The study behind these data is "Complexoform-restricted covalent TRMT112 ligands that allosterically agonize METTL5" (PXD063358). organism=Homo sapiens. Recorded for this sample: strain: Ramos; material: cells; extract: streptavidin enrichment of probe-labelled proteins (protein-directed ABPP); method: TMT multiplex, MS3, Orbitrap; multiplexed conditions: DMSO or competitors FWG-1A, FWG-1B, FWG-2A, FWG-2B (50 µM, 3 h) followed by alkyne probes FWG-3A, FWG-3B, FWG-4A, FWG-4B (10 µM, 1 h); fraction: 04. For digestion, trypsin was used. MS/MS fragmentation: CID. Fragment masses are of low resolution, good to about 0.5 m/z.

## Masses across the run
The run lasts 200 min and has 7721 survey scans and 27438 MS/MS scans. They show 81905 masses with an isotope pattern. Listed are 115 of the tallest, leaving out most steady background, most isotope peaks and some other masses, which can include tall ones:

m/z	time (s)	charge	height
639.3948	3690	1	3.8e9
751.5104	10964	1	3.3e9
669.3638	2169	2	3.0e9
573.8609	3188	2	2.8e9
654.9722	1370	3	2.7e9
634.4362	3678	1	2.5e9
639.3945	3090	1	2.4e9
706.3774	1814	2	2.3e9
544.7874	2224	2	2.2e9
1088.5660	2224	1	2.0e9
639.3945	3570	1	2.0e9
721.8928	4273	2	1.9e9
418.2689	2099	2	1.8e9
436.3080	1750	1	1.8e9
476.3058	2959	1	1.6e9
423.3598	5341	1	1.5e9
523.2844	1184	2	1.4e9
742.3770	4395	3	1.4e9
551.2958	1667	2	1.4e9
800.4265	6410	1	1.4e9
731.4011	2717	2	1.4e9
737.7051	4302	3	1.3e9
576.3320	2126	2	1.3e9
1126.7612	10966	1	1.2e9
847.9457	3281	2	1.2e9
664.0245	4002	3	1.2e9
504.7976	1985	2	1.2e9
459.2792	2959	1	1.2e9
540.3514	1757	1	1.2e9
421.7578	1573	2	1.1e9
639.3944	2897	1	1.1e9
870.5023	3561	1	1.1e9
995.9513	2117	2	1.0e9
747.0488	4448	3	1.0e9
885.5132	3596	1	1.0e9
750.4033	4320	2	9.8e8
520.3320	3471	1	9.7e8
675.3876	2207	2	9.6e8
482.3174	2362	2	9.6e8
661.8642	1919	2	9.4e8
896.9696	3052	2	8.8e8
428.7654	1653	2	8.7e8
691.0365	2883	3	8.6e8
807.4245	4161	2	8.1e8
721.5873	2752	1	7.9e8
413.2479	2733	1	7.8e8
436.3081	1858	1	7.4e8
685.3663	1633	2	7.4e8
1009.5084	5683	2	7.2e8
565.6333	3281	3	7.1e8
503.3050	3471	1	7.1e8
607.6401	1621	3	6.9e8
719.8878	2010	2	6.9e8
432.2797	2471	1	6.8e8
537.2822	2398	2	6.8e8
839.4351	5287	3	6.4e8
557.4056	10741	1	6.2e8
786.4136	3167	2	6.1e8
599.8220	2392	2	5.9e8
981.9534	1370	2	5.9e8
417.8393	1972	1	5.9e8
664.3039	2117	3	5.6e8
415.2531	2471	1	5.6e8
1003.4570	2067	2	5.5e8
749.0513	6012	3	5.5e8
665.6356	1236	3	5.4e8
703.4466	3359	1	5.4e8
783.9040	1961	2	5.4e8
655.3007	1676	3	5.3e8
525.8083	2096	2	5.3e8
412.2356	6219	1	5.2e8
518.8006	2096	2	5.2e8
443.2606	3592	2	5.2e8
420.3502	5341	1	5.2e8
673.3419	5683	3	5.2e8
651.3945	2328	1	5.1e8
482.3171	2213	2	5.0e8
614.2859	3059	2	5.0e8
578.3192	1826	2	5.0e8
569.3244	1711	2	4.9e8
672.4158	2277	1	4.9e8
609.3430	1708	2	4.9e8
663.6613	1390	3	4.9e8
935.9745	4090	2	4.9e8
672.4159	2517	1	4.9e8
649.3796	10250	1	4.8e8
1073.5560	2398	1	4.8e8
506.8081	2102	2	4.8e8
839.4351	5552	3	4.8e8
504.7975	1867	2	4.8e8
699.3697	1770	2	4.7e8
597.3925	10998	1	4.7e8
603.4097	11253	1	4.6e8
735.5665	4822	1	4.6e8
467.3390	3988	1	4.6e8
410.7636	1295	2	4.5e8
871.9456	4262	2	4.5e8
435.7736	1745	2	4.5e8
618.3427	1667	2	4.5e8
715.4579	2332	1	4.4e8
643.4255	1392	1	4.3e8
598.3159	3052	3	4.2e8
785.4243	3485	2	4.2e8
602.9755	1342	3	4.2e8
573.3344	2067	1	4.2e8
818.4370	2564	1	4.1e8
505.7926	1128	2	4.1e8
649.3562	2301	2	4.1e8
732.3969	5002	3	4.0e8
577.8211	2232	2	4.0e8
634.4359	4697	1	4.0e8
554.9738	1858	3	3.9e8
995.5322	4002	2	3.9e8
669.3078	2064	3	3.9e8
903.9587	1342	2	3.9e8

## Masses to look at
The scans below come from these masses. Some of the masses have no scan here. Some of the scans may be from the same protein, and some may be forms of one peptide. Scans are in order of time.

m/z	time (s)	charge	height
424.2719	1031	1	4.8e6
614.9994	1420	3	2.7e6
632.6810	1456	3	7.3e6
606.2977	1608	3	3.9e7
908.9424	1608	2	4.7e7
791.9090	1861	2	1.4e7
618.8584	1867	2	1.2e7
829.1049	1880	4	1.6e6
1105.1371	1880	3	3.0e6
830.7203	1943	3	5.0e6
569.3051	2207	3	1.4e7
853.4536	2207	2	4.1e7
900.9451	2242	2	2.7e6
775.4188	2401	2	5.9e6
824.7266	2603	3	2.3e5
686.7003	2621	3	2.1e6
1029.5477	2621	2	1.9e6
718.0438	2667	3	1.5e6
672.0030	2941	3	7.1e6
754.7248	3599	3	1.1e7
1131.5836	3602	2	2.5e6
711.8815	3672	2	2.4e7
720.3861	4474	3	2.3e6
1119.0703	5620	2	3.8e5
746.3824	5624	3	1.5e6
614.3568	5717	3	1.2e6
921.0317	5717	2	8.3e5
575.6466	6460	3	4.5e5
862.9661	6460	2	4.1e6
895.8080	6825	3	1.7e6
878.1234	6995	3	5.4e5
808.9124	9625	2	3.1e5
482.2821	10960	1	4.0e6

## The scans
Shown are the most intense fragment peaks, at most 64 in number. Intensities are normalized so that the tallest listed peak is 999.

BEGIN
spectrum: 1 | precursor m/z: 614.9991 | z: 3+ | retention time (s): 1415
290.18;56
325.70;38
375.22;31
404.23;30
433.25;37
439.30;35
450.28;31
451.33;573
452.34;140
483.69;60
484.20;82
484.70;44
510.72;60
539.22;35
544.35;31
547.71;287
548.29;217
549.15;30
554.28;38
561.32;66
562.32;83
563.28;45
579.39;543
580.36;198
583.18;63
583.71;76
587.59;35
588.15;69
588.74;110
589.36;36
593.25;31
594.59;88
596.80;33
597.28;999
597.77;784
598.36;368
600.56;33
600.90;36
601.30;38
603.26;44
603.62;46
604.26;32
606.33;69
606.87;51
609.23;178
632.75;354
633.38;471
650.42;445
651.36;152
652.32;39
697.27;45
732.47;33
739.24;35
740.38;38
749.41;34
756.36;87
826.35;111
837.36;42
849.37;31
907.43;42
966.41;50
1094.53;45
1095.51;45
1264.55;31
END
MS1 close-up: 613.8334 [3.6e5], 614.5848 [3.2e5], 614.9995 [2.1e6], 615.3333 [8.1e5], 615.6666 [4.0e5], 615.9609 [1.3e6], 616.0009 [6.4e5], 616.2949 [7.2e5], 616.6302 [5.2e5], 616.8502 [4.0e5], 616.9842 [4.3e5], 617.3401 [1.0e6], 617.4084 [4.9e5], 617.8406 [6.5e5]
Peak identities:
y1 +K(tmtpro): 451.33
y2 +Q: 579.39
y3 +A: 650.42
y4 +V: 749.41
y5 2+ +Q: 439.30
b1 +(tmtpro)-Q: 433.25
b2 +Q: 561.32
b4 +M(ox)E: 837.36
b5 +E: 966.41
b5 2+: 484.20
b6 +Q: 1094.53
b6 2+: 547.71
b7 2+ +V: 597.28
b8 +A: 1264.55
b8 2+: 632.75
y2-NH3: 562.32
y4-NH3: 732.47
b2-NH3: 544.35
b7-H2O 2+ or b7-NH3 2+: 588.74
parent-H2O 3+: 609.23
y1 13C: 452.34
y2 13C: 580.36
y3 13C: 651.36
Call: (tmtpro)-QQM(ox)EEQVAQK(tmtpro)
Confidence: firm, 99%

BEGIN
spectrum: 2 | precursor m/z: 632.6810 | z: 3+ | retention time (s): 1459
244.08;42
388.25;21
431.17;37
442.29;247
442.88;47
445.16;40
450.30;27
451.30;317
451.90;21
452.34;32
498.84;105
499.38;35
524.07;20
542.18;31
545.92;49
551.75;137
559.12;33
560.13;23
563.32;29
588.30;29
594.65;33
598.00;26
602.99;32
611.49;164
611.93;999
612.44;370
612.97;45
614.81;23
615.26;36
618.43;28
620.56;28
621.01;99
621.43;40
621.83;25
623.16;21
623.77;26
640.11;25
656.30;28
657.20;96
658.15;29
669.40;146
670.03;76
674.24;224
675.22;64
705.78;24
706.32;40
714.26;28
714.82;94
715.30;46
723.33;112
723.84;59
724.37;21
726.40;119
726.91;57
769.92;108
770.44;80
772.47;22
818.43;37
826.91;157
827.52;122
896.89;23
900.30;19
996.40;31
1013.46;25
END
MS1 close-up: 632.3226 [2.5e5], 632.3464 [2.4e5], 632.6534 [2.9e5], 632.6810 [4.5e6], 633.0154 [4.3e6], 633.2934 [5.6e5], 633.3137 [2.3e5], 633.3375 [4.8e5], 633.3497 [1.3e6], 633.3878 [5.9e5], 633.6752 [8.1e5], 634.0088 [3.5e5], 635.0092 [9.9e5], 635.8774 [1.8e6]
Peak identities:
y1 +K(tmtpro): 451.30
y5 2+: 611.93
y6 2+ +D: 669.40
y7 2+ +N: 726.40
y8 2+ +S: 769.92
y9 2+ +N: 826.91
y9 3+: 551.75
b2 +NE: 244.08
b4 +NS: 445.16
b5 +N: 559.12
b6 +D: 674.24
b8 +PE: 900.30
b9 +L: 1013.46
b10 2+ +K(tmtpro): 723.33
b6-NH3: 657.20
b10-NH3 2+ or b10-H2O 2+: 714.82
b6-NH3 13C: 658.15
b6 13C: 675.22
Call: NENSNDPELK(tmtpro)K(tmtpro)
Confidence: firm, 99%

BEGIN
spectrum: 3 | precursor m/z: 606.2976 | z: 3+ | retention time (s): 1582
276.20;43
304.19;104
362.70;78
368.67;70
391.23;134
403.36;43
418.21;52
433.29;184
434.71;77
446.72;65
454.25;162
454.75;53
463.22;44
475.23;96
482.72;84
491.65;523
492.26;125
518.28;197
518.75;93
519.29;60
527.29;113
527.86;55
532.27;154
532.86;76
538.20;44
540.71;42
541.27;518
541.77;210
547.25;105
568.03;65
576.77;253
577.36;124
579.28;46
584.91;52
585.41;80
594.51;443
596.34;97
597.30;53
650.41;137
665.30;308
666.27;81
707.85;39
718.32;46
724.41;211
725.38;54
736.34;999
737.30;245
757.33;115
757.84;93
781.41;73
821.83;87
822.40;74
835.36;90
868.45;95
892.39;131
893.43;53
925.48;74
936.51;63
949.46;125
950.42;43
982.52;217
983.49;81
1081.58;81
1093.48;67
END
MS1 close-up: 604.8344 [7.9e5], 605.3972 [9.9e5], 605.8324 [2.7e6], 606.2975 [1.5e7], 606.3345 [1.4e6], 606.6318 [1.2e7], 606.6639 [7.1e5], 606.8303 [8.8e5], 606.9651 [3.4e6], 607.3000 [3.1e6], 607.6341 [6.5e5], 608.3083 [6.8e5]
Peak identities:
y2 +ER: 304.19
y3 +V: 403.36
y4 +D: 518.28
y5 +M(ox): 665.30
y6 +A: 736.34
y6 2+: 368.67
y7 +V: 835.36
y7 2+: 418.21
y8 +G: 892.39
y8 2+: 446.72
y9 +G: 949.46
y9 2+: 475.23
y10 2+ +S: 518.75
y11 +G: 1093.48
y11 2+: 547.25
b1 +(tmtpro)-Q: 433.29
b2 +Y: 596.34
b3 +Q: 724.41
b4 +G: 781.41
b4 2+: 391.23
b5 +S: 868.45
b6 +G: 925.48
b7 +G: 982.52
b7 2+: 491.65
b8 +V: 1081.58
b8 2+: 541.27
b9 2+ +A: 576.77
b10 2+ +M(ox): 650.41
b11 2+ +D: 707.85
b12 2+ +V: 757.33
b13 2+ +E: 821.83
y6-H2O: 718.32
b2-NH3: 579.28
b7-H2O 2+: 482.72
b8-H2O 2+: 532.27
y5 13C: 666.27
b3 13C: 725.38
y6 13C: 737.30
y8 13C: 893.43
y9 13C: 950.42
b7 13C: 983.49
Call: (tmtpro)-QYQGSGGVAM(ox)DVER
Confidence: firm, 99%

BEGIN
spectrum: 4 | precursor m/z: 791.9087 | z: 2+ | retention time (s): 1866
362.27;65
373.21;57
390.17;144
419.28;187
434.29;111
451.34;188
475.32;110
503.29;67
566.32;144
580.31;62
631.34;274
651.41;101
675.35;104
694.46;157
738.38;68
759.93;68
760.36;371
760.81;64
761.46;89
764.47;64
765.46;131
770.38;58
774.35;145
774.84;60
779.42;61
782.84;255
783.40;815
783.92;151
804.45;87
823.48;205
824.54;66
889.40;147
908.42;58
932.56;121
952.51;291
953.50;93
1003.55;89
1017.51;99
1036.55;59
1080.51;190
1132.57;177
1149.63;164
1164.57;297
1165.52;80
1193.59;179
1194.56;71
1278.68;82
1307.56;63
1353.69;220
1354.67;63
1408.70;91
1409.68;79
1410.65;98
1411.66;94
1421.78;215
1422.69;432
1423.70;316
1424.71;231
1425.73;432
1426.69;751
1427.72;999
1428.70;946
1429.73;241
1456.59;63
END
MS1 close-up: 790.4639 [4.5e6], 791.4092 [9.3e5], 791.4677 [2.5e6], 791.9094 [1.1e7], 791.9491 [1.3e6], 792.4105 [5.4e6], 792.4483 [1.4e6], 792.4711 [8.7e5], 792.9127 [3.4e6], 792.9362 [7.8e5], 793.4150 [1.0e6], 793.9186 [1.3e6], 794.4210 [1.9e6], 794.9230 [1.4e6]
Peak identities:
y3 +NTR: 390.17
y4 +I: 503.29
y5 +Q: 631.34
y6 +E: 760.36
y7 +E: 889.40
y8 +Q: 1017.51
y9 +F: 1164.57
b1 +(tmtpro)-N: 419.28
b2 +F: 566.32
b3 +Q: 694.46
b4 +E: 823.48
b5 +E: 952.51
b6 +Q: 1080.51
b7 +I: 1193.59
b8 +N: 1307.56
b9 +T: 1408.70
y3-NH3: 373.21
parent-H2O 2+: 783.40
b4 13C: 824.54
b5 13C: 953.50
y9 13C: 1165.52
b7 13C: 1194.56
b9 13C: 1409.68
Call: (tmtpro)-NFQEEQINTR
Confidence: firm, 99%

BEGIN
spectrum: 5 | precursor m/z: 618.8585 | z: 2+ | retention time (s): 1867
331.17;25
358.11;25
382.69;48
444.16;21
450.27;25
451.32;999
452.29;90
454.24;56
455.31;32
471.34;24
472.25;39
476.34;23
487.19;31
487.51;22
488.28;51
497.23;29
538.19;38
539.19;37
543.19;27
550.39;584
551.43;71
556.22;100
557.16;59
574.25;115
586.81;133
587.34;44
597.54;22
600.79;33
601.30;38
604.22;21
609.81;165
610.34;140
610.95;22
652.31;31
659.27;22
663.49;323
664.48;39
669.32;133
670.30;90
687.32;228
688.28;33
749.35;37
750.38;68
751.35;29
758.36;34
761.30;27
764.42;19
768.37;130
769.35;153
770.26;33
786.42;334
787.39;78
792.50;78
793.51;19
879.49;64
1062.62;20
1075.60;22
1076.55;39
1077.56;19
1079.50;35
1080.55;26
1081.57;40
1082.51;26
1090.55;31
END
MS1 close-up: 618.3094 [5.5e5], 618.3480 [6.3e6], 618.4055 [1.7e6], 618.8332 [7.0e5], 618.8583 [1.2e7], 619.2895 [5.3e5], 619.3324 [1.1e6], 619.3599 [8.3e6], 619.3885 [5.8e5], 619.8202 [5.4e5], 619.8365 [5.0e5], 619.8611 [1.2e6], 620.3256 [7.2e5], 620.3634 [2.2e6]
Peak identities:
y1 +K(tmtpro): 451.32
y2 +V: 550.39
y3 +L: 663.49
y4 +E: 792.50
y5 +S: 879.49
b4: 358.11
b6 +SE: 574.25
b7 +L: 687.32
b8 +V: 786.42
y7-NH3: 1075.60
b6-H2O: 556.22
b7-H2O: 669.32
b8-H2O: 768.37
b8-NH3: 769.35
a8: 758.36
parent-H2O 2+: 609.81
y1 13C: 452.29
y2 13C: 551.43
y3 13C: 664.48
b7 13C: 688.28
b8-NH3 13C: 770.26
b8 13C: 787.39
y4 13C: 793.51
Call: SGVNSELVK(tmtpro)
Confidence: firm, 99%

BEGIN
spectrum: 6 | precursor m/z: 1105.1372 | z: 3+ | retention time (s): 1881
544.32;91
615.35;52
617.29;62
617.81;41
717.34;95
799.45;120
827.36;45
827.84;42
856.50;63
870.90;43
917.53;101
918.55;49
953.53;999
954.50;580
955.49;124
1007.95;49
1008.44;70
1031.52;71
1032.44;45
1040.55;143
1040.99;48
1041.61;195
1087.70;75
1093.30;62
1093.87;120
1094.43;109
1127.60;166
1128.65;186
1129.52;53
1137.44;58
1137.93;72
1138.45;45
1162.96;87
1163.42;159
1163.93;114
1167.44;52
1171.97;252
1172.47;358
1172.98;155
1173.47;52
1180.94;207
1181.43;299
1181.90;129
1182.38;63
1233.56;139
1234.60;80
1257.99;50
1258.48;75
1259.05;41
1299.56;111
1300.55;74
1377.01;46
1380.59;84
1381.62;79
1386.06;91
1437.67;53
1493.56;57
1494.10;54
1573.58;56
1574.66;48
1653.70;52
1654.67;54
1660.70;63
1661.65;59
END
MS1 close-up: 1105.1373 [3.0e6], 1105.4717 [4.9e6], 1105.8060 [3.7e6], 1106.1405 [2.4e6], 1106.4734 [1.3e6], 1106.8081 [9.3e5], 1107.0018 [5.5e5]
Peak identities:
y5: 544.32
y6 +A: 615.35
y8 +PS: 799.45
y9 +G: 856.50
y10 +P: 953.53
y11 +S: 1040.55
y12 +S: 1127.60
y17: 1573.58
y18 +S: 1660.70
y22 2+: 1040.99
b3 +(tmtpro)-HC(cam)D: 717.34
b5 +SI: 917.53
b6 +N: 1031.52
b8 +SD: 1233.56
b8 2+: 617.29
b9 +F: 1380.59
b10 +G: 1437.67
b12 +SE: 1653.70
b12 2+: 827.36
b13 2+ +S: 870.90
b16 2+ +GGC(cam): 1007.95
b18 2+ +GD: 1093.87
b19 2+ +S: 1137.44
b20 2+ +S: 1181.43
b22 2+ +PG: 1257.99
b25 2+ +PSA: 1386.06
b19-H2O 2+: 1128.65
b20-H2O 2+: 1171.97
b5 13C: 918.55
y10 13C: 954.50
b6 13C: 1032.44
b8 13C: 1234.60
b9 13C: 1381.62
y17 13C: 1574.66
b12 13C: 1654.67
y18 13C: 1661.65
Call: (tmtpro)-HC(cam)DSINSDFGSESGGC(cam)GDSSPGPSASQGPR
Confidence: firm, 99%

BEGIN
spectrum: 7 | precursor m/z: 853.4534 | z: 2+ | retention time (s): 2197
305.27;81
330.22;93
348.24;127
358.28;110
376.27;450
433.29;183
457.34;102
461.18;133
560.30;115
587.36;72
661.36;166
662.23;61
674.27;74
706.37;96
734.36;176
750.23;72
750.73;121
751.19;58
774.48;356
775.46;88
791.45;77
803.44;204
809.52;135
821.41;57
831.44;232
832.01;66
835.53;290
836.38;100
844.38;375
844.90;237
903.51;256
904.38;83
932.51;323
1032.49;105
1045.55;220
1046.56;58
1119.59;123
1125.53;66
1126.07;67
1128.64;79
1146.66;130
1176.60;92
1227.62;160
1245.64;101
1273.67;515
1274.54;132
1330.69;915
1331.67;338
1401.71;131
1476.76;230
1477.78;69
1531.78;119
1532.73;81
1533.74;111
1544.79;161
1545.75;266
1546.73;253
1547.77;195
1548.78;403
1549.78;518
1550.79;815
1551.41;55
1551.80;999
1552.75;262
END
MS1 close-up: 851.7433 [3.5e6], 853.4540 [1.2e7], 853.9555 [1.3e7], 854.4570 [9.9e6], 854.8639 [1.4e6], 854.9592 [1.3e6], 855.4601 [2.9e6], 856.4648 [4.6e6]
Peak identities:
y4: 461.18
y5 +V: 560.30
y6 +T: 661.36
y7 +L: 774.48
y8 +E: 903.51
y9 +E: 1032.49
y10 +S: 1119.59
y11 +G: 1176.60
y12 +P: 1273.67
y13 +G: 1330.69
b1 +(tmtpro)-A: 376.27
b2 +G: 433.29
b4 +PG: 587.36
b5 +S: 674.27
b6 +E: 803.44
b7 +E: 932.51
b8 +L: 1045.55
b9 +T: 1146.66
b10 +V: 1245.64
b13 +TNA: 1531.78
b9-H2O: 1128.64
b10-H2O: 1227.62
a1: 348.24
parent-H2O 2+: 844.38
y6 13C: 662.23
y8 13C: 904.38
b8 13C: 1046.56
y12 13C: 1274.54
y13 13C: 1331.67
b13 13C: 1532.73
Call: (tmtpro)-AGPGSEELTVTNAR
Confidence: firm, 99%

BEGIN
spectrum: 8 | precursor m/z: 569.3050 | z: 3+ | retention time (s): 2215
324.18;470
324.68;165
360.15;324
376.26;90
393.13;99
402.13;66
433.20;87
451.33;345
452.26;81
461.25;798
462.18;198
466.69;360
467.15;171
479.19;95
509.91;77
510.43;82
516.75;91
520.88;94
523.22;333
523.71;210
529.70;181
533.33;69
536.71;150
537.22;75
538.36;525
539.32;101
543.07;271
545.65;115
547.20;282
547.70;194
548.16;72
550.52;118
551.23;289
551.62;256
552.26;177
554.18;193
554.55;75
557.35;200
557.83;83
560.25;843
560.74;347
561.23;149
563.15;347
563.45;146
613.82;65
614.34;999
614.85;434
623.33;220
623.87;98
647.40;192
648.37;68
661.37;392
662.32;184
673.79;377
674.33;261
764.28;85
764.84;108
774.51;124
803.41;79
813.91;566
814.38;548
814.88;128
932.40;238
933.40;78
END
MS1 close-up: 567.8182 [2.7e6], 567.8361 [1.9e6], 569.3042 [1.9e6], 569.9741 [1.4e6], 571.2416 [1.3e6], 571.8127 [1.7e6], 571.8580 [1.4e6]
The same neutral mass as scan 7, at another charge and at about the same time. Shared peaks include scan 7's b2, b5, b6, b7, y4, y5, y6 and y7.
Peak identities:
y3 +NAR: 360.15
y4 +T: 461.25
y5 +V: 560.25
y6 +T: 661.37
y7 +L: 774.51
y9 2+ +EE: 516.75
y10 2+ +S: 560.74
b1 +(tmtpro)-A: 376.26
b2 +G: 433.20
b5 +PGS: 674.33
b6 +E: 803.41
b6 2+: 402.13
b7 +E: 932.40
b7 2+: 466.69
b8 2+ +L: 523.22
b10 2+ +TV: 623.33
b11 2+ +T: 673.79
b10-H2O 2+: 614.34
parent-H2O 3+: 563.45
y4 13C: 462.18
y6 13C: 662.32
b7 13C: 933.40
Call: (tmtpro)-AGPGSEELTVTNAR
Confidence: firm, 99%

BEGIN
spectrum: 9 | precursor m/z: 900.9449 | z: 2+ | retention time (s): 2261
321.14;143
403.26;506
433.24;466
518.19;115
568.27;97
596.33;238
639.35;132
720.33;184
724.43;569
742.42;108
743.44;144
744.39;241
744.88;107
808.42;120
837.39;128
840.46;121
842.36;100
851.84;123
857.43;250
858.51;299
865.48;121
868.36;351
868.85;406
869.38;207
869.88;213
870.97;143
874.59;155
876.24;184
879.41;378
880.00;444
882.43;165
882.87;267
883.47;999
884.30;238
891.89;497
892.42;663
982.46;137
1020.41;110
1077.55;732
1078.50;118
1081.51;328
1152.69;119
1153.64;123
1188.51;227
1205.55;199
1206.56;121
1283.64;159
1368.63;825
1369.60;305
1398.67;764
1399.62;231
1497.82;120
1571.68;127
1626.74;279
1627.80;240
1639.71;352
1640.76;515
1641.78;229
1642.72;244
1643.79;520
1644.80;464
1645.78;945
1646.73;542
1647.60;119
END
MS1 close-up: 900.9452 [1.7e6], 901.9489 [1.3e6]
Relative to scan 3, this peptide measures about 16.00 Da lighter. Recurring here: that scan's b1, b2, b3, b5, b7, b8, y3 and y4. Moved by the same mass: scan 3's y6 to 720.33, y11 to 1077.55.
Peak identities:
y3 +VER: 403.26
y4 +D: 518.19
y6 +AM: 720.33
y10: 1020.41
y11 +G: 1077.55
y12 +Q: 1205.55
y13 +Y: 1368.63
b1 +(tmtpro)-Q: 433.24
b2 +Y: 596.33
b3 +Q: 724.43
b5 +GS: 868.36
b7 +GG: 982.46
b8 +V: 1081.51
b9 +A: 1152.69
b10 +M: 1283.64
b11 +D: 1398.67
b12 +V: 1497.82
b13 +E: 1626.74
y8-H2O: 858.51
y12-NH3: 1188.51
a2: 568.27
a5: 840.46
parent-H2O 2+: 892.42
y11 13C: 1078.50
y12 13C: 1206.56
y13 13C: 1369.60
b11 13C: 1399.62
b13 13C: 1627.80
Call: (tmtpro)-QYQGSGGVAMDVER
Confidence: firm, 99%

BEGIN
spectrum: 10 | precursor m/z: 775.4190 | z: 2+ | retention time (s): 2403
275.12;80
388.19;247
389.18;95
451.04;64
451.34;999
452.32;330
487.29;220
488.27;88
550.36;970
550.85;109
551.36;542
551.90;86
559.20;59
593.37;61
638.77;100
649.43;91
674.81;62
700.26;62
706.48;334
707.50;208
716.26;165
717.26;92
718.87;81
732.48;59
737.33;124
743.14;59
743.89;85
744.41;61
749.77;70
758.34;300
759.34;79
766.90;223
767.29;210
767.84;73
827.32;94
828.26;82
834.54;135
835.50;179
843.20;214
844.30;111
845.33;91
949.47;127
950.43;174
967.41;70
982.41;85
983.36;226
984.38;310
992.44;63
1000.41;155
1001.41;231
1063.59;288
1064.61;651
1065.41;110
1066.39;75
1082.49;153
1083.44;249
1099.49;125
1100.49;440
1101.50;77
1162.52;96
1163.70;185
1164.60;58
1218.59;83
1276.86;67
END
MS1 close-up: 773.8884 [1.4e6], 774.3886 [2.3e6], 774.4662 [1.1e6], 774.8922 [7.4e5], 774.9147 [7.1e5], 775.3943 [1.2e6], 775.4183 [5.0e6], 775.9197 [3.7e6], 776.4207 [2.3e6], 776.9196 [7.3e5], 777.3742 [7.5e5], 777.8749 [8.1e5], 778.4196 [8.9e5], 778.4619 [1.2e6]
Peak identities:
y1 +K(tmtpro): 451.34
y2 +V: 550.36
y3 +V: 649.43
y4 +G: 706.48
y5 +Q: 834.54
y6 +D: 949.47
y7 +N: 1063.59
y8 +V: 1162.52
b2 +NC(cam): 275.12
b3 +L: 388.19
b4 +V: 487.29
b6 +ND: 716.26
b9 +QGV: 1000.41
b10 +V: 1099.49
b7-NH3: 827.32
b9-H2O: 982.41
b9-NH3: 983.36
b10-NH3: 1082.49
y1 13C: 452.32
b4 13C: 488.27
b6 13C: 717.26
Call: NC(cam)LVNDQGVVK(tmtpro)
Confidence: firm, 99%

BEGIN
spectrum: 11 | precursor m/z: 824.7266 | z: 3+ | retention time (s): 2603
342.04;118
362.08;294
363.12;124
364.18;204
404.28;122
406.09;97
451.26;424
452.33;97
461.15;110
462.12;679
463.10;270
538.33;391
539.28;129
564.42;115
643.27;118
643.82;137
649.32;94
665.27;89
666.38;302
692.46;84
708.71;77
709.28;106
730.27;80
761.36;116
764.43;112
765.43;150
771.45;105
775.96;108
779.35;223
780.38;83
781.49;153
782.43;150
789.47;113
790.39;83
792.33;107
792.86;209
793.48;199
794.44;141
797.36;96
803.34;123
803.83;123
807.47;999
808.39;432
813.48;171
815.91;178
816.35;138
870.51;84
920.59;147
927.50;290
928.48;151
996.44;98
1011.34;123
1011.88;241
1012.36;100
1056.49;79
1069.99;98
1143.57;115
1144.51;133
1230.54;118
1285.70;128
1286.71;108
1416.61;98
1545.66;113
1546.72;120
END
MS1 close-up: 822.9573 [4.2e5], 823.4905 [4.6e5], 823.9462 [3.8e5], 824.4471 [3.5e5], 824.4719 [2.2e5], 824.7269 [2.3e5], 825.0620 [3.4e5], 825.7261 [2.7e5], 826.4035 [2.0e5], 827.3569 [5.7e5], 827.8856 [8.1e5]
Peak identities:
y1 +K(tmtpro): 451.26
y2 +S: 538.33
y3 +Q: 666.38
y4 +M(ox): 813.48
y5 +G: 870.51
y6 +G: 927.50
y7 +E: 1056.49
y8 2+ +A: 564.42
b1 +(tmtpro)-V: 404.28
b7: 996.44
b8 +F: 1143.57
b9 +S: 1230.54
b11 +DA: 1416.61
b11 2+: 709.28
b12 +E: 1545.66
b17 2+: 1011.88
b12-H2O 2+: 764.43
b13-H2O 2+: 792.86
y10 2+ or b4: 665.27
y1 13C: 452.33
y2 13C: 539.28
y6 13C: 928.48
b12 13C: 1546.72
Call: (tmtpro)-VSSSESDFSDAEGGM(ox)QSK(tmtpro)
Confidence: firm, 99%

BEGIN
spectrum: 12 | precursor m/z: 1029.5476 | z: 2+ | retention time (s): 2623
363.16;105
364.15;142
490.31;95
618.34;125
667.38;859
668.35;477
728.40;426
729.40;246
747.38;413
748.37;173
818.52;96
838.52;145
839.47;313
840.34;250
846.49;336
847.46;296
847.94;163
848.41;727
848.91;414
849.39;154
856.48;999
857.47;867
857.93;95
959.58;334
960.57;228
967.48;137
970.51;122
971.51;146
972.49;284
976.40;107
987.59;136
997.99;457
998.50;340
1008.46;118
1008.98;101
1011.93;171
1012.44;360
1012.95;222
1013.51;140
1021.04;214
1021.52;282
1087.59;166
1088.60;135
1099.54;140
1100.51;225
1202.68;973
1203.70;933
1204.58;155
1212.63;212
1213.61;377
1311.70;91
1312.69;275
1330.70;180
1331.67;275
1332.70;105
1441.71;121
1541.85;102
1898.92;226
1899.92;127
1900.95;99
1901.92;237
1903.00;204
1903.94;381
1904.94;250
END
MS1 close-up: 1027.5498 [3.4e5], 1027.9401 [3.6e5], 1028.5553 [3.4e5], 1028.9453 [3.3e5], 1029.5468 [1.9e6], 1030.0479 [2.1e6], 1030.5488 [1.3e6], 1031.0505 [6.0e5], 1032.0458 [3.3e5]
Peak identities:
y7: 728.40
y8 +Q: 856.48
y9 +D: 971.51
y10 +Q: 1099.54
y11 +L: 1212.63
y12 +V: 1311.70
y15 2+ +QQE: 848.91
b2 +(tmtpro)-GQ: 490.31
b3 +Q: 618.34
b4 +E: 747.38
b5 +V: 846.49
b6 +L: 959.58
b7 +Q: 1087.59
b8 +D: 1202.68
b9 +Q: 1330.70
y8-H2O: 838.52
y8-NH3: 839.47
b9-H2O: 1312.69
a5: 818.52
parent-NH3 2+: 1021.52
b4 13C: 748.37
b6 13C: 960.57
b7 13C: 1088.60
b8 13C: 1203.70
Call: (tmtpro)-GQQEVLQDQPLSQGAR
Confidence: firm, 99%

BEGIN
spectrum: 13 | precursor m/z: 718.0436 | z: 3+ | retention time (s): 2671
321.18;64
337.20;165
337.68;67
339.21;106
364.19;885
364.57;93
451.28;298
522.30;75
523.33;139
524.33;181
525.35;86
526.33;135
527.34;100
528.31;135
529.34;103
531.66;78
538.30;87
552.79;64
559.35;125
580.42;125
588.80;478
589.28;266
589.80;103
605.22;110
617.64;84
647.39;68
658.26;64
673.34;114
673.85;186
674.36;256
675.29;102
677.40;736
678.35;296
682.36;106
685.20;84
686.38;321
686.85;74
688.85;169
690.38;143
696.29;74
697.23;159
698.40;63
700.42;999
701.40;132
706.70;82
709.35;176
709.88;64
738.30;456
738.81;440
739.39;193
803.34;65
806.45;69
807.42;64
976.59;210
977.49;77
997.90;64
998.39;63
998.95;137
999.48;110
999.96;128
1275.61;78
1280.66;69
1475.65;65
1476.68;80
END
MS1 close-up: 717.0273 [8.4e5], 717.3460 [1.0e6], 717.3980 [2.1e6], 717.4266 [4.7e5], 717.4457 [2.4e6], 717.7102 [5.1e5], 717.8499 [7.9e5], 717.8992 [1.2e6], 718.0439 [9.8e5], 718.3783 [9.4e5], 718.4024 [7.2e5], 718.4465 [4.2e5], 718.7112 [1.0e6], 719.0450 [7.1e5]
Peak identities:
y1 +K(tmtpro): 451.28
y2 +E: 580.42
y3 +P: 677.40
y3 2+: 339.21
y4 +E: 806.45
y6 +GL: 976.59
b3 +(tmtpro)-RPD: 673.34
b3 2+: 337.20
b6 2+ +QME: 531.66
b7 2+ +D: 588.80
b8 2+ +G: 617.64
b9 2+ +L: 673.85
b10 +E: 1475.65
b10 2+: 738.30
b6-H2O 2+: 522.30
y3 13C: 678.35
y6 13C: 977.49
Call: (tmtpro)-RPDQMEDGLEPEK(tmtpro)
Confidence: firm, 99%

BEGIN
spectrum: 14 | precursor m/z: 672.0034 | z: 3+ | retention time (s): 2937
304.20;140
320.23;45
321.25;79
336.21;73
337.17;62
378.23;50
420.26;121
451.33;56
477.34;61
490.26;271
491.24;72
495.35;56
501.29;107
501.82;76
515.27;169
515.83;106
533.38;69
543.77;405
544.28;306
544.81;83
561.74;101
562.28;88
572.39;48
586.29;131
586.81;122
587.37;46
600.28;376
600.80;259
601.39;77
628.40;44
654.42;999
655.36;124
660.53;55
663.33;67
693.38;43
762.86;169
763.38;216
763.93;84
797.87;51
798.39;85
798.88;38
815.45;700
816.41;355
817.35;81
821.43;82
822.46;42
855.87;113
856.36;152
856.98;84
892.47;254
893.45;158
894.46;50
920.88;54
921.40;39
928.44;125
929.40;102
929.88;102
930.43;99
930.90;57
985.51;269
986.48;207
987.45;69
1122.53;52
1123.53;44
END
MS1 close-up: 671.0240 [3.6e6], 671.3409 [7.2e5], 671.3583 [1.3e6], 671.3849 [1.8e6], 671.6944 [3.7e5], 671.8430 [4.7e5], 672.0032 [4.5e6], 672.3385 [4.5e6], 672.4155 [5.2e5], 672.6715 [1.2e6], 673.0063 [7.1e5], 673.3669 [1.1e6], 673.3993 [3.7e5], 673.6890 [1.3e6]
Peak identities:
y2 +ER: 304.20
y4 +GE: 490.26
y7 +PLD: 815.45
y8 +L: 928.44
y9 +G: 985.51
y10 +H: 1122.53
y10 2+: 561.74
y14 2+: 797.87
b1 +(tmtpro)-D: 420.26
b2 +L: 533.38
b3 +C(cam): 693.38
b4 +Q: 821.43
b5 +A: 892.47
b7 2+ +HG: 543.77
b8 2+ +L: 600.28
b11 2+ +PLD: 763.38
b13 2+ +GE: 856.36
b6 2+ or b2-H2O: 515.27
y4 13C: 491.24
y7 13C: 816.41
b4 13C: 822.46
b5 13C: 893.45
y9 13C: 986.48
y10 13C: 1123.53
Call: (tmtpro)-DLC(cam)QAHGLPLDGEER
Confidence: firm, 99%

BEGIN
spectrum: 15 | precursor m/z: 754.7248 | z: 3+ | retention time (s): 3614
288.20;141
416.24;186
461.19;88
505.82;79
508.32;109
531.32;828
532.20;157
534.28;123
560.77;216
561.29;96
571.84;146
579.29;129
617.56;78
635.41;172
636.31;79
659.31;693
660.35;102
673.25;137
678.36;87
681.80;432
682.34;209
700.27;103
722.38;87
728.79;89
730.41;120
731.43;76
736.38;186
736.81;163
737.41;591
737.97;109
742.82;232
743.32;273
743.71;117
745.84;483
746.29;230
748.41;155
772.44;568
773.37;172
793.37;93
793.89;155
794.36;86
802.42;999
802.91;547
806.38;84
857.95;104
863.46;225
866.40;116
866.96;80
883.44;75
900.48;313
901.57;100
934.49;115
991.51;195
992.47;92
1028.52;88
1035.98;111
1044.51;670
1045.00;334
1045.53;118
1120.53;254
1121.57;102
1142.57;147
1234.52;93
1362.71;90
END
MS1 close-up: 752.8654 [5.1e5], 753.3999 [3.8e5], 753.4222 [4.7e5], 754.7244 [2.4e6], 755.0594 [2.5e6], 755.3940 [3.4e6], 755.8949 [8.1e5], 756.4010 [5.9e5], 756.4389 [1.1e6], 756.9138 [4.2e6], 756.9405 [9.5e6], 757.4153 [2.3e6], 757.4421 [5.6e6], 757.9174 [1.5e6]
Peak identities:
y2 +LR: 288.20
y3 +Q: 416.24
y4 +D: 531.32
y5 +Q: 659.31
y6 +L: 772.44
y7 +Q: 900.48
y8 +Q: 1028.52
y9 +N: 1142.57
y9 2+: 571.84
y11 2+ +QE: 700.27
b2 +(tmtpro)-TQ: 534.28
b3 +T: 635.41
b4 +L: 748.41
b5 +D: 863.46
b6 +Q: 991.51
b7 +E: 1120.53
b8 +N: 1234.52
b9 +Q: 1362.71
b9 2+: 681.80
b10 2+ +Q: 745.84
b11 2+ +L: 802.42
b12 2+ +Q: 866.40
b15 2+ +DQL: 1044.51
y7-NH3: 883.44
y8-H2O 2+: 505.82
b4-H2O: 730.41
b10-H2O 2+: 736.81
b11-H2O 2+: 793.37
y4 13C: 532.20
y5 13C: 660.35
y6 13C: 773.37
y7 13C: 901.57
b6 13C: 992.47
b7 13C: 1121.57
Call: (tmtpro)-TQTLDQENQQLQDQLR
Confidence: firm, 99%

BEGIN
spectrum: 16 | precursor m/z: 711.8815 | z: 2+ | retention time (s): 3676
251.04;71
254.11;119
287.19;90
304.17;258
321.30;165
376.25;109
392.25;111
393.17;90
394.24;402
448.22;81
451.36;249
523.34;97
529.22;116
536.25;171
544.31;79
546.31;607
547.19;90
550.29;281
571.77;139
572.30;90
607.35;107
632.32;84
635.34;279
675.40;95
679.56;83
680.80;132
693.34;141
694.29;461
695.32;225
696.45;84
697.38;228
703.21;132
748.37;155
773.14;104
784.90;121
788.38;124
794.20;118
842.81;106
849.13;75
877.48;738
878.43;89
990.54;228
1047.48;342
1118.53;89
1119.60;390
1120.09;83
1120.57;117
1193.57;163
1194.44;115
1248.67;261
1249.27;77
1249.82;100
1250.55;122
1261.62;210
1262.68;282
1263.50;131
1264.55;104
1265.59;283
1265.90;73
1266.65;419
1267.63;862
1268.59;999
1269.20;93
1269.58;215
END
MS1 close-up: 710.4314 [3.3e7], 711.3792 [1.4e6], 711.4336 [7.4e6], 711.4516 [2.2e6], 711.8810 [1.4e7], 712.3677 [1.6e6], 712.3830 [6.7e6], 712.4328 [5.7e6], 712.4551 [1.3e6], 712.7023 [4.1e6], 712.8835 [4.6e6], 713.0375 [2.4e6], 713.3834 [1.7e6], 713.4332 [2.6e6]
Peak identities:
y2 +ER: 304.17
y4 +LE: 546.31
y5 +E: 675.40
y6 +L: 788.38
y8 +C(cam)V: 1047.48
b1 +(tmtpro)-A: 376.25
b2 +C(cam): 536.25
b3 +V: 635.34
b4 +L: 748.37
b5 +E: 877.48
b6 +L: 990.54
b7 +E: 1119.60
b8 +E: 1248.67
y4-NH3: 529.22
a3: 607.35
y4 13C: 547.19
b5 13C: 878.43
Call: (tmtpro)-AC(cam)VLELEER
Confidence: firm, 99%

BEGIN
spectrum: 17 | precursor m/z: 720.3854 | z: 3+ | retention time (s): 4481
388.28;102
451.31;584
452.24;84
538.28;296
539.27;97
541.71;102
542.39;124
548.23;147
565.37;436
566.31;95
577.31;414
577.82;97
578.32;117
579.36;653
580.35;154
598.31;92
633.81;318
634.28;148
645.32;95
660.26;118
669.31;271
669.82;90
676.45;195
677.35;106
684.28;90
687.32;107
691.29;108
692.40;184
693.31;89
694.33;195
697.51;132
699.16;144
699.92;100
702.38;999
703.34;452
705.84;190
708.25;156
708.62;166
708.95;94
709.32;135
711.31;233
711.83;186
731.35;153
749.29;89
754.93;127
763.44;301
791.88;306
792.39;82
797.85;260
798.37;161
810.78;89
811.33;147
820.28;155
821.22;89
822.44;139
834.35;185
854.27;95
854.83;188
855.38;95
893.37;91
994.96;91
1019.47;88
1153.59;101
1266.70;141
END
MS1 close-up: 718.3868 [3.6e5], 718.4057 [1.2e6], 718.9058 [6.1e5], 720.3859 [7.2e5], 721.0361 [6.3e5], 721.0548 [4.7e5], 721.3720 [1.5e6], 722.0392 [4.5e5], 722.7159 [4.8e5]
Peak identities:
y1 +K(tmtpro): 451.31
y2 +N: 565.37
y3 +E: 694.33
y4 +Q: 822.44
y5 +A: 893.37
b3 +(tmtpro)-DYQ: 711.31
b6 2+ +EEI: 541.71
b7 +A: 1153.59
b7 2+: 577.31
b8 +I: 1266.70
b8 2+: 633.81
b9 2+ +A: 669.31
b11 2+ +QE: 797.85
b12 2+ +N: 854.83
y9 2+ or b9-H2O 2+: 660.26
y1 13C: 452.24
y2 13C: 566.31
Call: (tmtpro)-DYQEEIAIAQENK(tmtpro)
Confidence: firm, 99%

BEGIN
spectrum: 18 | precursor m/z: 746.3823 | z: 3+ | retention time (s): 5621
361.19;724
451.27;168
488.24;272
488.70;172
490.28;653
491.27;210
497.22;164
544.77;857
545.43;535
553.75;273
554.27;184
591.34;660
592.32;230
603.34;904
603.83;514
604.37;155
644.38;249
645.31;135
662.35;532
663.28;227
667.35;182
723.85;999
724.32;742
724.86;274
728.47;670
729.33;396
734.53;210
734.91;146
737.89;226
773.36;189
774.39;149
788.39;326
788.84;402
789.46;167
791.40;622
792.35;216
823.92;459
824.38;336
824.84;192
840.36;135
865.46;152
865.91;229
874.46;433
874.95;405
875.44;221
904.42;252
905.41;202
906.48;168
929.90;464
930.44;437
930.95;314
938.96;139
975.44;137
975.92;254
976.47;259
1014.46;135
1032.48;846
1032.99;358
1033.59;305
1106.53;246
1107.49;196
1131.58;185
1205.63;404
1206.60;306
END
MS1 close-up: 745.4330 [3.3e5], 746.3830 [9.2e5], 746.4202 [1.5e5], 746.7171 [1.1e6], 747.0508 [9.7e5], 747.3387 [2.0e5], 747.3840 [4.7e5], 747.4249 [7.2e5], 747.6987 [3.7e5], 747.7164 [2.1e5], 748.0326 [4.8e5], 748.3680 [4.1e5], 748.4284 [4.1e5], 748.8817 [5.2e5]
Peak identities:
y2 +WR: 361.19
y3 +E: 490.28
y4 +T: 591.34
y5 +A: 662.35
y6 +E: 791.40
y7 +L: 904.42
y9 +VQ: 1131.58
b7: 1106.53
b8 +V: 1205.63
b8 2+: 603.34
b9 2+ +Q: 667.35
b10 2+ +L: 723.85
b11 2+ +E: 788.84
b12 2+ +A: 823.92
b13 2+ +T: 874.46
b14 2+ +E: 938.96
y5-H2O: 644.38
y6-H2O: 773.36
b6-H2O: 975.44
b6-NH3: 976.47
b13-H2O 2+: 865.46
y8 or b15 2+: 1032.48
y3 13C: 491.27
y4 13C: 592.32
y5 13C: 663.28
y6 13C: 792.35
b7 13C: 1107.49
b8 13C: 1206.60
Call: (tmtpro)-ESQEQSLVQLEATEWR
Confidence: firm, 99%

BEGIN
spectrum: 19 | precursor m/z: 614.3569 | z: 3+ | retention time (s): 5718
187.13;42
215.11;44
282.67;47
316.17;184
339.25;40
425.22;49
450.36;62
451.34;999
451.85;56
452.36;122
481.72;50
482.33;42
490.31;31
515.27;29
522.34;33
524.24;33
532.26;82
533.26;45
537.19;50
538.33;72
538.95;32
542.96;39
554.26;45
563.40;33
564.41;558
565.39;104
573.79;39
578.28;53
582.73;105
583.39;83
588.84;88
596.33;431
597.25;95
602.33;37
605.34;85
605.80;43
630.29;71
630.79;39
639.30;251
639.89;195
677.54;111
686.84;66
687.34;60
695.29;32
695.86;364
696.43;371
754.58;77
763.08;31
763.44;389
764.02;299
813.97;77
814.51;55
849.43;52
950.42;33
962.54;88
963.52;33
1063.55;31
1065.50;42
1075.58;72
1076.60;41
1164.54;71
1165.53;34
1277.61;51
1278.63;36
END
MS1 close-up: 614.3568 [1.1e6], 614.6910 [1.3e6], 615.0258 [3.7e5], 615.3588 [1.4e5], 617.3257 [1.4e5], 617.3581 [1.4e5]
Peak identities:
y1 +K(tmtpro): 451.34
y2 +I: 564.41
y3 +L: 677.54
y3 2+: 339.25
y11 2+: 763.44
y12 2+ +T: 813.97
b2 +DV: 215.11
b3 +T: 316.17
b10: 1065.50
b11 +V: 1164.54
b11 2+: 582.73
b12 +L: 1277.61
b12 2+: 639.30
b13 2+ +I: 695.86
a2: 187.13
y2 13C: 565.39
b11 13C: 1165.53
b12 13C: 1278.63
Call: DVTPPPETEVVLIK(tmtpro)
Confidence: good, 85%

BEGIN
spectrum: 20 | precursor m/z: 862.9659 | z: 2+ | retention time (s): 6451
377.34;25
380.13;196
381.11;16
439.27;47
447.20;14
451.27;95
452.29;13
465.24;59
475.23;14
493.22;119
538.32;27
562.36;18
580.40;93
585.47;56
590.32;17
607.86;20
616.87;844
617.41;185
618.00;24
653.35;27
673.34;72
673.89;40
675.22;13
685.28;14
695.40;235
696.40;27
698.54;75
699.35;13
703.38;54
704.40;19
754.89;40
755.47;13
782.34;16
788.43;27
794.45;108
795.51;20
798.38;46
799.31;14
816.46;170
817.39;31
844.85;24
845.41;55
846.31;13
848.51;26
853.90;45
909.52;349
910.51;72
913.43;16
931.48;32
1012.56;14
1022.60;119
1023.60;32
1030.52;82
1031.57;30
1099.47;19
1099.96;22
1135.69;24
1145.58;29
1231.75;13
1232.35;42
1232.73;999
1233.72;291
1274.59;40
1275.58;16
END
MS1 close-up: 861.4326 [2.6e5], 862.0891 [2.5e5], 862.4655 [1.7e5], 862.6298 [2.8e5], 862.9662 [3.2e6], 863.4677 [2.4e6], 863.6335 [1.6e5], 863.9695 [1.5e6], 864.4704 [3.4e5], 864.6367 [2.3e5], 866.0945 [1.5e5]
Peak identities:
y1 +K(tmtpro): 451.27
y2 +E: 580.40
y3 +D: 695.40
y4 +V: 794.45
y5 +D: 909.52
y6 +L: 1022.60
y7 +L: 1135.69
y8 +P: 1232.73
y8 2+: 616.87
y9 2+ +I: 673.34
y10 2+ +Y: 754.89
b3 +TDY: 380.13
b4 +I: 493.22
b6 +PL: 703.38
b7 +L: 816.46
b8 +D: 931.48
b9 +V: 1030.52
b10 +D: 1145.58
b11 +E: 1274.59
b7-H2O: 798.38
b9-H2O: 1012.56
a4: 465.24
a7: 788.43
b3 13C: 381.11
y1 13C: 452.29
y3 13C: 696.40
b6 13C: 704.40
y4 13C: 795.51
b7-H2O 13C: 799.31
b7 13C: 817.39
y5 13C: 910.51
y6 13C: 1023.60
b9 13C: 1031.57
y8 13C: 1233.72
b11 13C: 1275.58
Call: TDYIPLLDVDEK(tmtpro)
Confidence: firm, 99%

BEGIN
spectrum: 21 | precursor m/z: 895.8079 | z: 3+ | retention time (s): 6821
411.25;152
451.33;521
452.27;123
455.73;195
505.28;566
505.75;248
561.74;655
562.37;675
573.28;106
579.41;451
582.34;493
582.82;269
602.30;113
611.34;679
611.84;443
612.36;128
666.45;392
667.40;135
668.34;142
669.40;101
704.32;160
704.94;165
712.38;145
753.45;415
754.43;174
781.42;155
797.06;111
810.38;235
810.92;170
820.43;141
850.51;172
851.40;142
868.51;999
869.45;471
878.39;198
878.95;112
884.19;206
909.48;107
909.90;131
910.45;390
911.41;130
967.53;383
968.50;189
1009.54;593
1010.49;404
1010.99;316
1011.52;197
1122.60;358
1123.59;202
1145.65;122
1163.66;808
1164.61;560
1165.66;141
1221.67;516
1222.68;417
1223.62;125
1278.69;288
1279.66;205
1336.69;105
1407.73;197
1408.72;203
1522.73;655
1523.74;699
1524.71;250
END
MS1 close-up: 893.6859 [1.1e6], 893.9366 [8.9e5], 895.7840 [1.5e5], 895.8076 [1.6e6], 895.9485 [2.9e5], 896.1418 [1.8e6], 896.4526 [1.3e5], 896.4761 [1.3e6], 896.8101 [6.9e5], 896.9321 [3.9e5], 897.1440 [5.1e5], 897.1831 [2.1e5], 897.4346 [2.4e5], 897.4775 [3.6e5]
Peak identities:
y1 +K(tmtpro): 451.33
y2 +Q: 579.41
y3 +S: 666.45
y4 +S: 753.45
y5 +D: 868.51
y6 +V: 967.53
y8 +PV: 1163.66
y8 2+: 582.34
y9 +D: 1278.69
b3 +(tmtpro)-SM(ox)E: 668.34
b4 +I: 781.42
b5 +E: 910.45
b5 2+: 455.73
b7 +VL: 1122.60
b8 +V: 1221.67
b9 +D: 1336.69
b10 +A: 1407.73
b10 2+: 704.32
b11 +D: 1522.73
b12 2+ +P: 810.38
b14 2+ +VV: 909.90
b16 2+ +DS: 1010.99
y5-H2O: 850.51
y8-H2O: 1145.65
b6 or y16 2+: 1009.54
y1 13C: 452.27
y3 13C: 667.40
y4 13C: 754.43
y5 13C: 869.45
b5 13C: 911.41
y6 13C: 968.50
b7 13C: 1123.59
y8 13C: 1164.61
b8 13C: 1222.68
y9 13C: 1279.66
b10 13C: 1408.72
b11 13C: 1523.74
Call: (tmtpro)-SM(ox)EIEVLVDADPVVDSSQK(tmtpro)
Confidence: firm, 99%

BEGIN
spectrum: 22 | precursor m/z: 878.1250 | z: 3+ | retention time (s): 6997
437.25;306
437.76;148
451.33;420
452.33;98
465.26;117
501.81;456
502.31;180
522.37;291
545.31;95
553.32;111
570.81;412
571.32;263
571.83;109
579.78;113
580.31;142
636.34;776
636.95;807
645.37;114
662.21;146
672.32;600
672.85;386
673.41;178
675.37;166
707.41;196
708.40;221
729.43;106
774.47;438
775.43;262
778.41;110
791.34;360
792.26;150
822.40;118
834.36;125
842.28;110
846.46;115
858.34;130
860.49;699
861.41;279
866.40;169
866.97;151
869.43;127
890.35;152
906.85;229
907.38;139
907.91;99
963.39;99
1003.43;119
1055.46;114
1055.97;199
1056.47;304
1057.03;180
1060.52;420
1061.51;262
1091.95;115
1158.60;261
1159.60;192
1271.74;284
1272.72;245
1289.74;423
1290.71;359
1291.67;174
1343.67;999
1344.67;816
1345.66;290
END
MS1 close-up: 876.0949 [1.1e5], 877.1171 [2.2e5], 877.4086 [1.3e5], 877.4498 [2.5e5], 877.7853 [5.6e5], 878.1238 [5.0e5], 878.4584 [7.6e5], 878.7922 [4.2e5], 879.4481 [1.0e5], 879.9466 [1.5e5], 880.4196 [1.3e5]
Peak identities:
y5: 662.21
y6 +E: 791.34
y7 +V: 890.35
y8 +L: 1003.43
y9 +G: 1060.52
y10 2+ +V: 580.31
y12 +PS: 1343.67
y12 2+: 672.32
b3 +(tmtpro)-QLE: 675.37
b4 +V: 774.47
b9: 1289.74
b8-H2O: 1158.60
b9-H2O: 1271.74
b4 13C: 775.43
y6 13C: 792.26
y9 13C: 1061.51
b9 13C: 1290.71
y12 13C: 1344.67
Call: (tmtpro)-QLEVVESSIPSVGLVEENEDR
Confidence: good, 90%

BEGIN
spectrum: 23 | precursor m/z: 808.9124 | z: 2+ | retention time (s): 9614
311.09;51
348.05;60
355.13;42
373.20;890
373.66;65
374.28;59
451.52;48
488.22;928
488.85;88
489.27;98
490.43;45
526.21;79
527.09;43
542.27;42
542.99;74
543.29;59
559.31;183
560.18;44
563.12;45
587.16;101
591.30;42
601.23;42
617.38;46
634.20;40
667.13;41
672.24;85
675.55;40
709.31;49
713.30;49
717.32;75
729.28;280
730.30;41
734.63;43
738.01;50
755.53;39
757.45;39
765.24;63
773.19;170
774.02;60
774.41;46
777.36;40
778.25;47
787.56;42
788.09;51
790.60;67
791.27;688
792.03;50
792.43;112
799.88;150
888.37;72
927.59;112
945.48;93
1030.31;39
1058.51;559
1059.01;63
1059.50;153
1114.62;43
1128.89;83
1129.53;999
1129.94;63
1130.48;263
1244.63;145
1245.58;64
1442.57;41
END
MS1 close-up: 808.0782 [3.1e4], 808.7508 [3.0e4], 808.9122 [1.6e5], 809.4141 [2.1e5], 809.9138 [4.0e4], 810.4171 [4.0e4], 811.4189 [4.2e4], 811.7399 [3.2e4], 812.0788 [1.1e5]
Peak identities:
y3 +PTR: 373.20
y4 +D: 488.22
y5 +A: 559.31
y6 +I: 672.24
y8 +SE: 888.37
y10 +LL: 1114.62
b6: 729.28
b8 +SE: 945.48
b9 +I: 1058.51
b10 +A: 1129.53
b11 +D: 1244.63
b13 +PT: 1442.57
y3-H2O: 355.13
y5-NH3: 542.27
parent-H2O 2+: 799.88
y5 13C: 560.18
b6 13C: 730.30
b11 13C: 1245.58
Call: (ac)-AELM(ox)LLSEIADPTR
Confidence: firm, 99%

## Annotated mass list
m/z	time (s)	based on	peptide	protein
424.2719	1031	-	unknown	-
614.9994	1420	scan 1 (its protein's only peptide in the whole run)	(tmtpro)-QQM(ox)EEQVAQK(tmtpro)	SWAP70 (rests on one peptide)
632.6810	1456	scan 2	NENSNDPELK(tmtpro)K(tmtpro)	DNAJC10
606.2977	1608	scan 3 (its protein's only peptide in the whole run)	(tmtpro)-QYQGSGGVAM(ox)DVER	TMEM222 (rests on one peptide)
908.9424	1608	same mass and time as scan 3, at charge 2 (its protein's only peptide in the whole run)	(tmtpro)-QYQGSGGVAM(ox)DVER	TMEM222 (rests on one peptide)
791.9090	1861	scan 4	(tmtpro)-NFQEEQINTR	DNAJC10
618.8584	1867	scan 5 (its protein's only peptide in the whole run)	SGVNSELVK(tmtpro)	DEK (rests on one peptide)
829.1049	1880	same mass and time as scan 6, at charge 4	(tmtpro)-HC(cam)DSINSDFGSESGGC(cam)GDSSPGPSASQGPR	NEK9
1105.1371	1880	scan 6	(tmtpro)-HC(cam)DSINSDFGSESGGC(cam)GDSSPGPSASQGPR	NEK9
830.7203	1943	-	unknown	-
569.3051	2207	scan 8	(tmtpro)-AGPGSEELTVTNAR	KIFC1
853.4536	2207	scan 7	(tmtpro)-AGPGSEELTVTNAR	KIFC1
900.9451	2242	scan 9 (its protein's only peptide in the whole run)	(tmtpro)-QYQGSGGVAMDVER	TMEM222 (rests on one peptide)
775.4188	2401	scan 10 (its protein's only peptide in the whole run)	NC(cam)LVNDQGVVK(tmtpro)	BTK (rests on one peptide)
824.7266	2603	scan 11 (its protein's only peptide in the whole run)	(tmtpro)-VSSSESDFSDAEGGM(ox)QSK(tmtpro)	HEATR6 (rests on one peptide)
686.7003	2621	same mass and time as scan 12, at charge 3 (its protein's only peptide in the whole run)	(tmtpro)-GQQEVLQDQPLSQGAR	ITGB7 (rests on one peptide)
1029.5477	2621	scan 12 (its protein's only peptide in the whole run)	(tmtpro)-GQQEVLQDQPLSQGAR	ITGB7 (rests on one peptide)
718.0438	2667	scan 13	(tmtpro)-RPDQMEDGLEPEK(tmtpro)	KIFC1
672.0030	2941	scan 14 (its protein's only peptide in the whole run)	(tmtpro)-DLC(cam)QAHGLPLDGEER	SAC3D1 (rests on one peptide)
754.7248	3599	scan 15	(tmtpro)-TQTLDQENQQLQDQLR	KIFC1
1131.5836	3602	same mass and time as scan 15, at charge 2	(tmtpro)-TQTLDQENQQLQDQLR	KIFC1
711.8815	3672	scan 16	(tmtpro)-AC(cam)VLELEER	KIFC1
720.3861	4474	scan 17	(tmtpro)-DYQEEIAIAQENK(tmtpro)	SYNE1
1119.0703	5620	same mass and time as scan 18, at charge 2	(tmtpro)-ESQEQSLVQLEATEWR	PPP1R18
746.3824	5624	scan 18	(tmtpro)-ESQEQSLVQLEATEWR	PPP1R18
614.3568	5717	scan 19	DVTPPPETEVVLIK(tmtpro)	MAP4
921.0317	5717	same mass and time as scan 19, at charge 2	DVTPPPETEVVLIK(tmtpro)	MAP4
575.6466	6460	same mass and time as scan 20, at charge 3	TDYIPLLDVDEK(tmtpro)	MAP4
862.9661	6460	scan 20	TDYIPLLDVDEK(tmtpro)	MAP4
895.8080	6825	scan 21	(tmtpro)-SM(ox)EIEVLVDADPVVDSSQK(tmtpro)	ACOT7
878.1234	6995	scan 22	(tmtpro)-QLEVVESSIPSVGLVEENEDR	SYNE1
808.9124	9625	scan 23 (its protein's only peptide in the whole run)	(ac)-AELM(ox)LLSEIADPTR	ATF6B (rests on one peptide)
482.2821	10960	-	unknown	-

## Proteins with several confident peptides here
- Scans 2 and 4: 2 peptides of DnaJ homolog subfamily C member 10 (DNAJC10, Q8IXB1). These scans cover residues 376-386 and 757-766 of its 793 residues.
- Scans 7, 8, 13, 15 and 16: 4 peptides of Kinesin-like protein KIFC1 (KIFC1, Q9BW19). These scans cover residues 38-50, 157-172, 211-219 and 490-503 of its 673 residues.
- Scans 17 and 22: 2 peptides of Nesprin-1 (SYNE1, Q8NF91). These scans cover residues 6704-6724 and 7821-7833 of its 8797 residues.
- Scans 19 and 20: 2 peptides of Microtubule-associated protein 4 (MAP4, P27816). These scans cover residues 45-56 and 519-532 of its 1152 residues.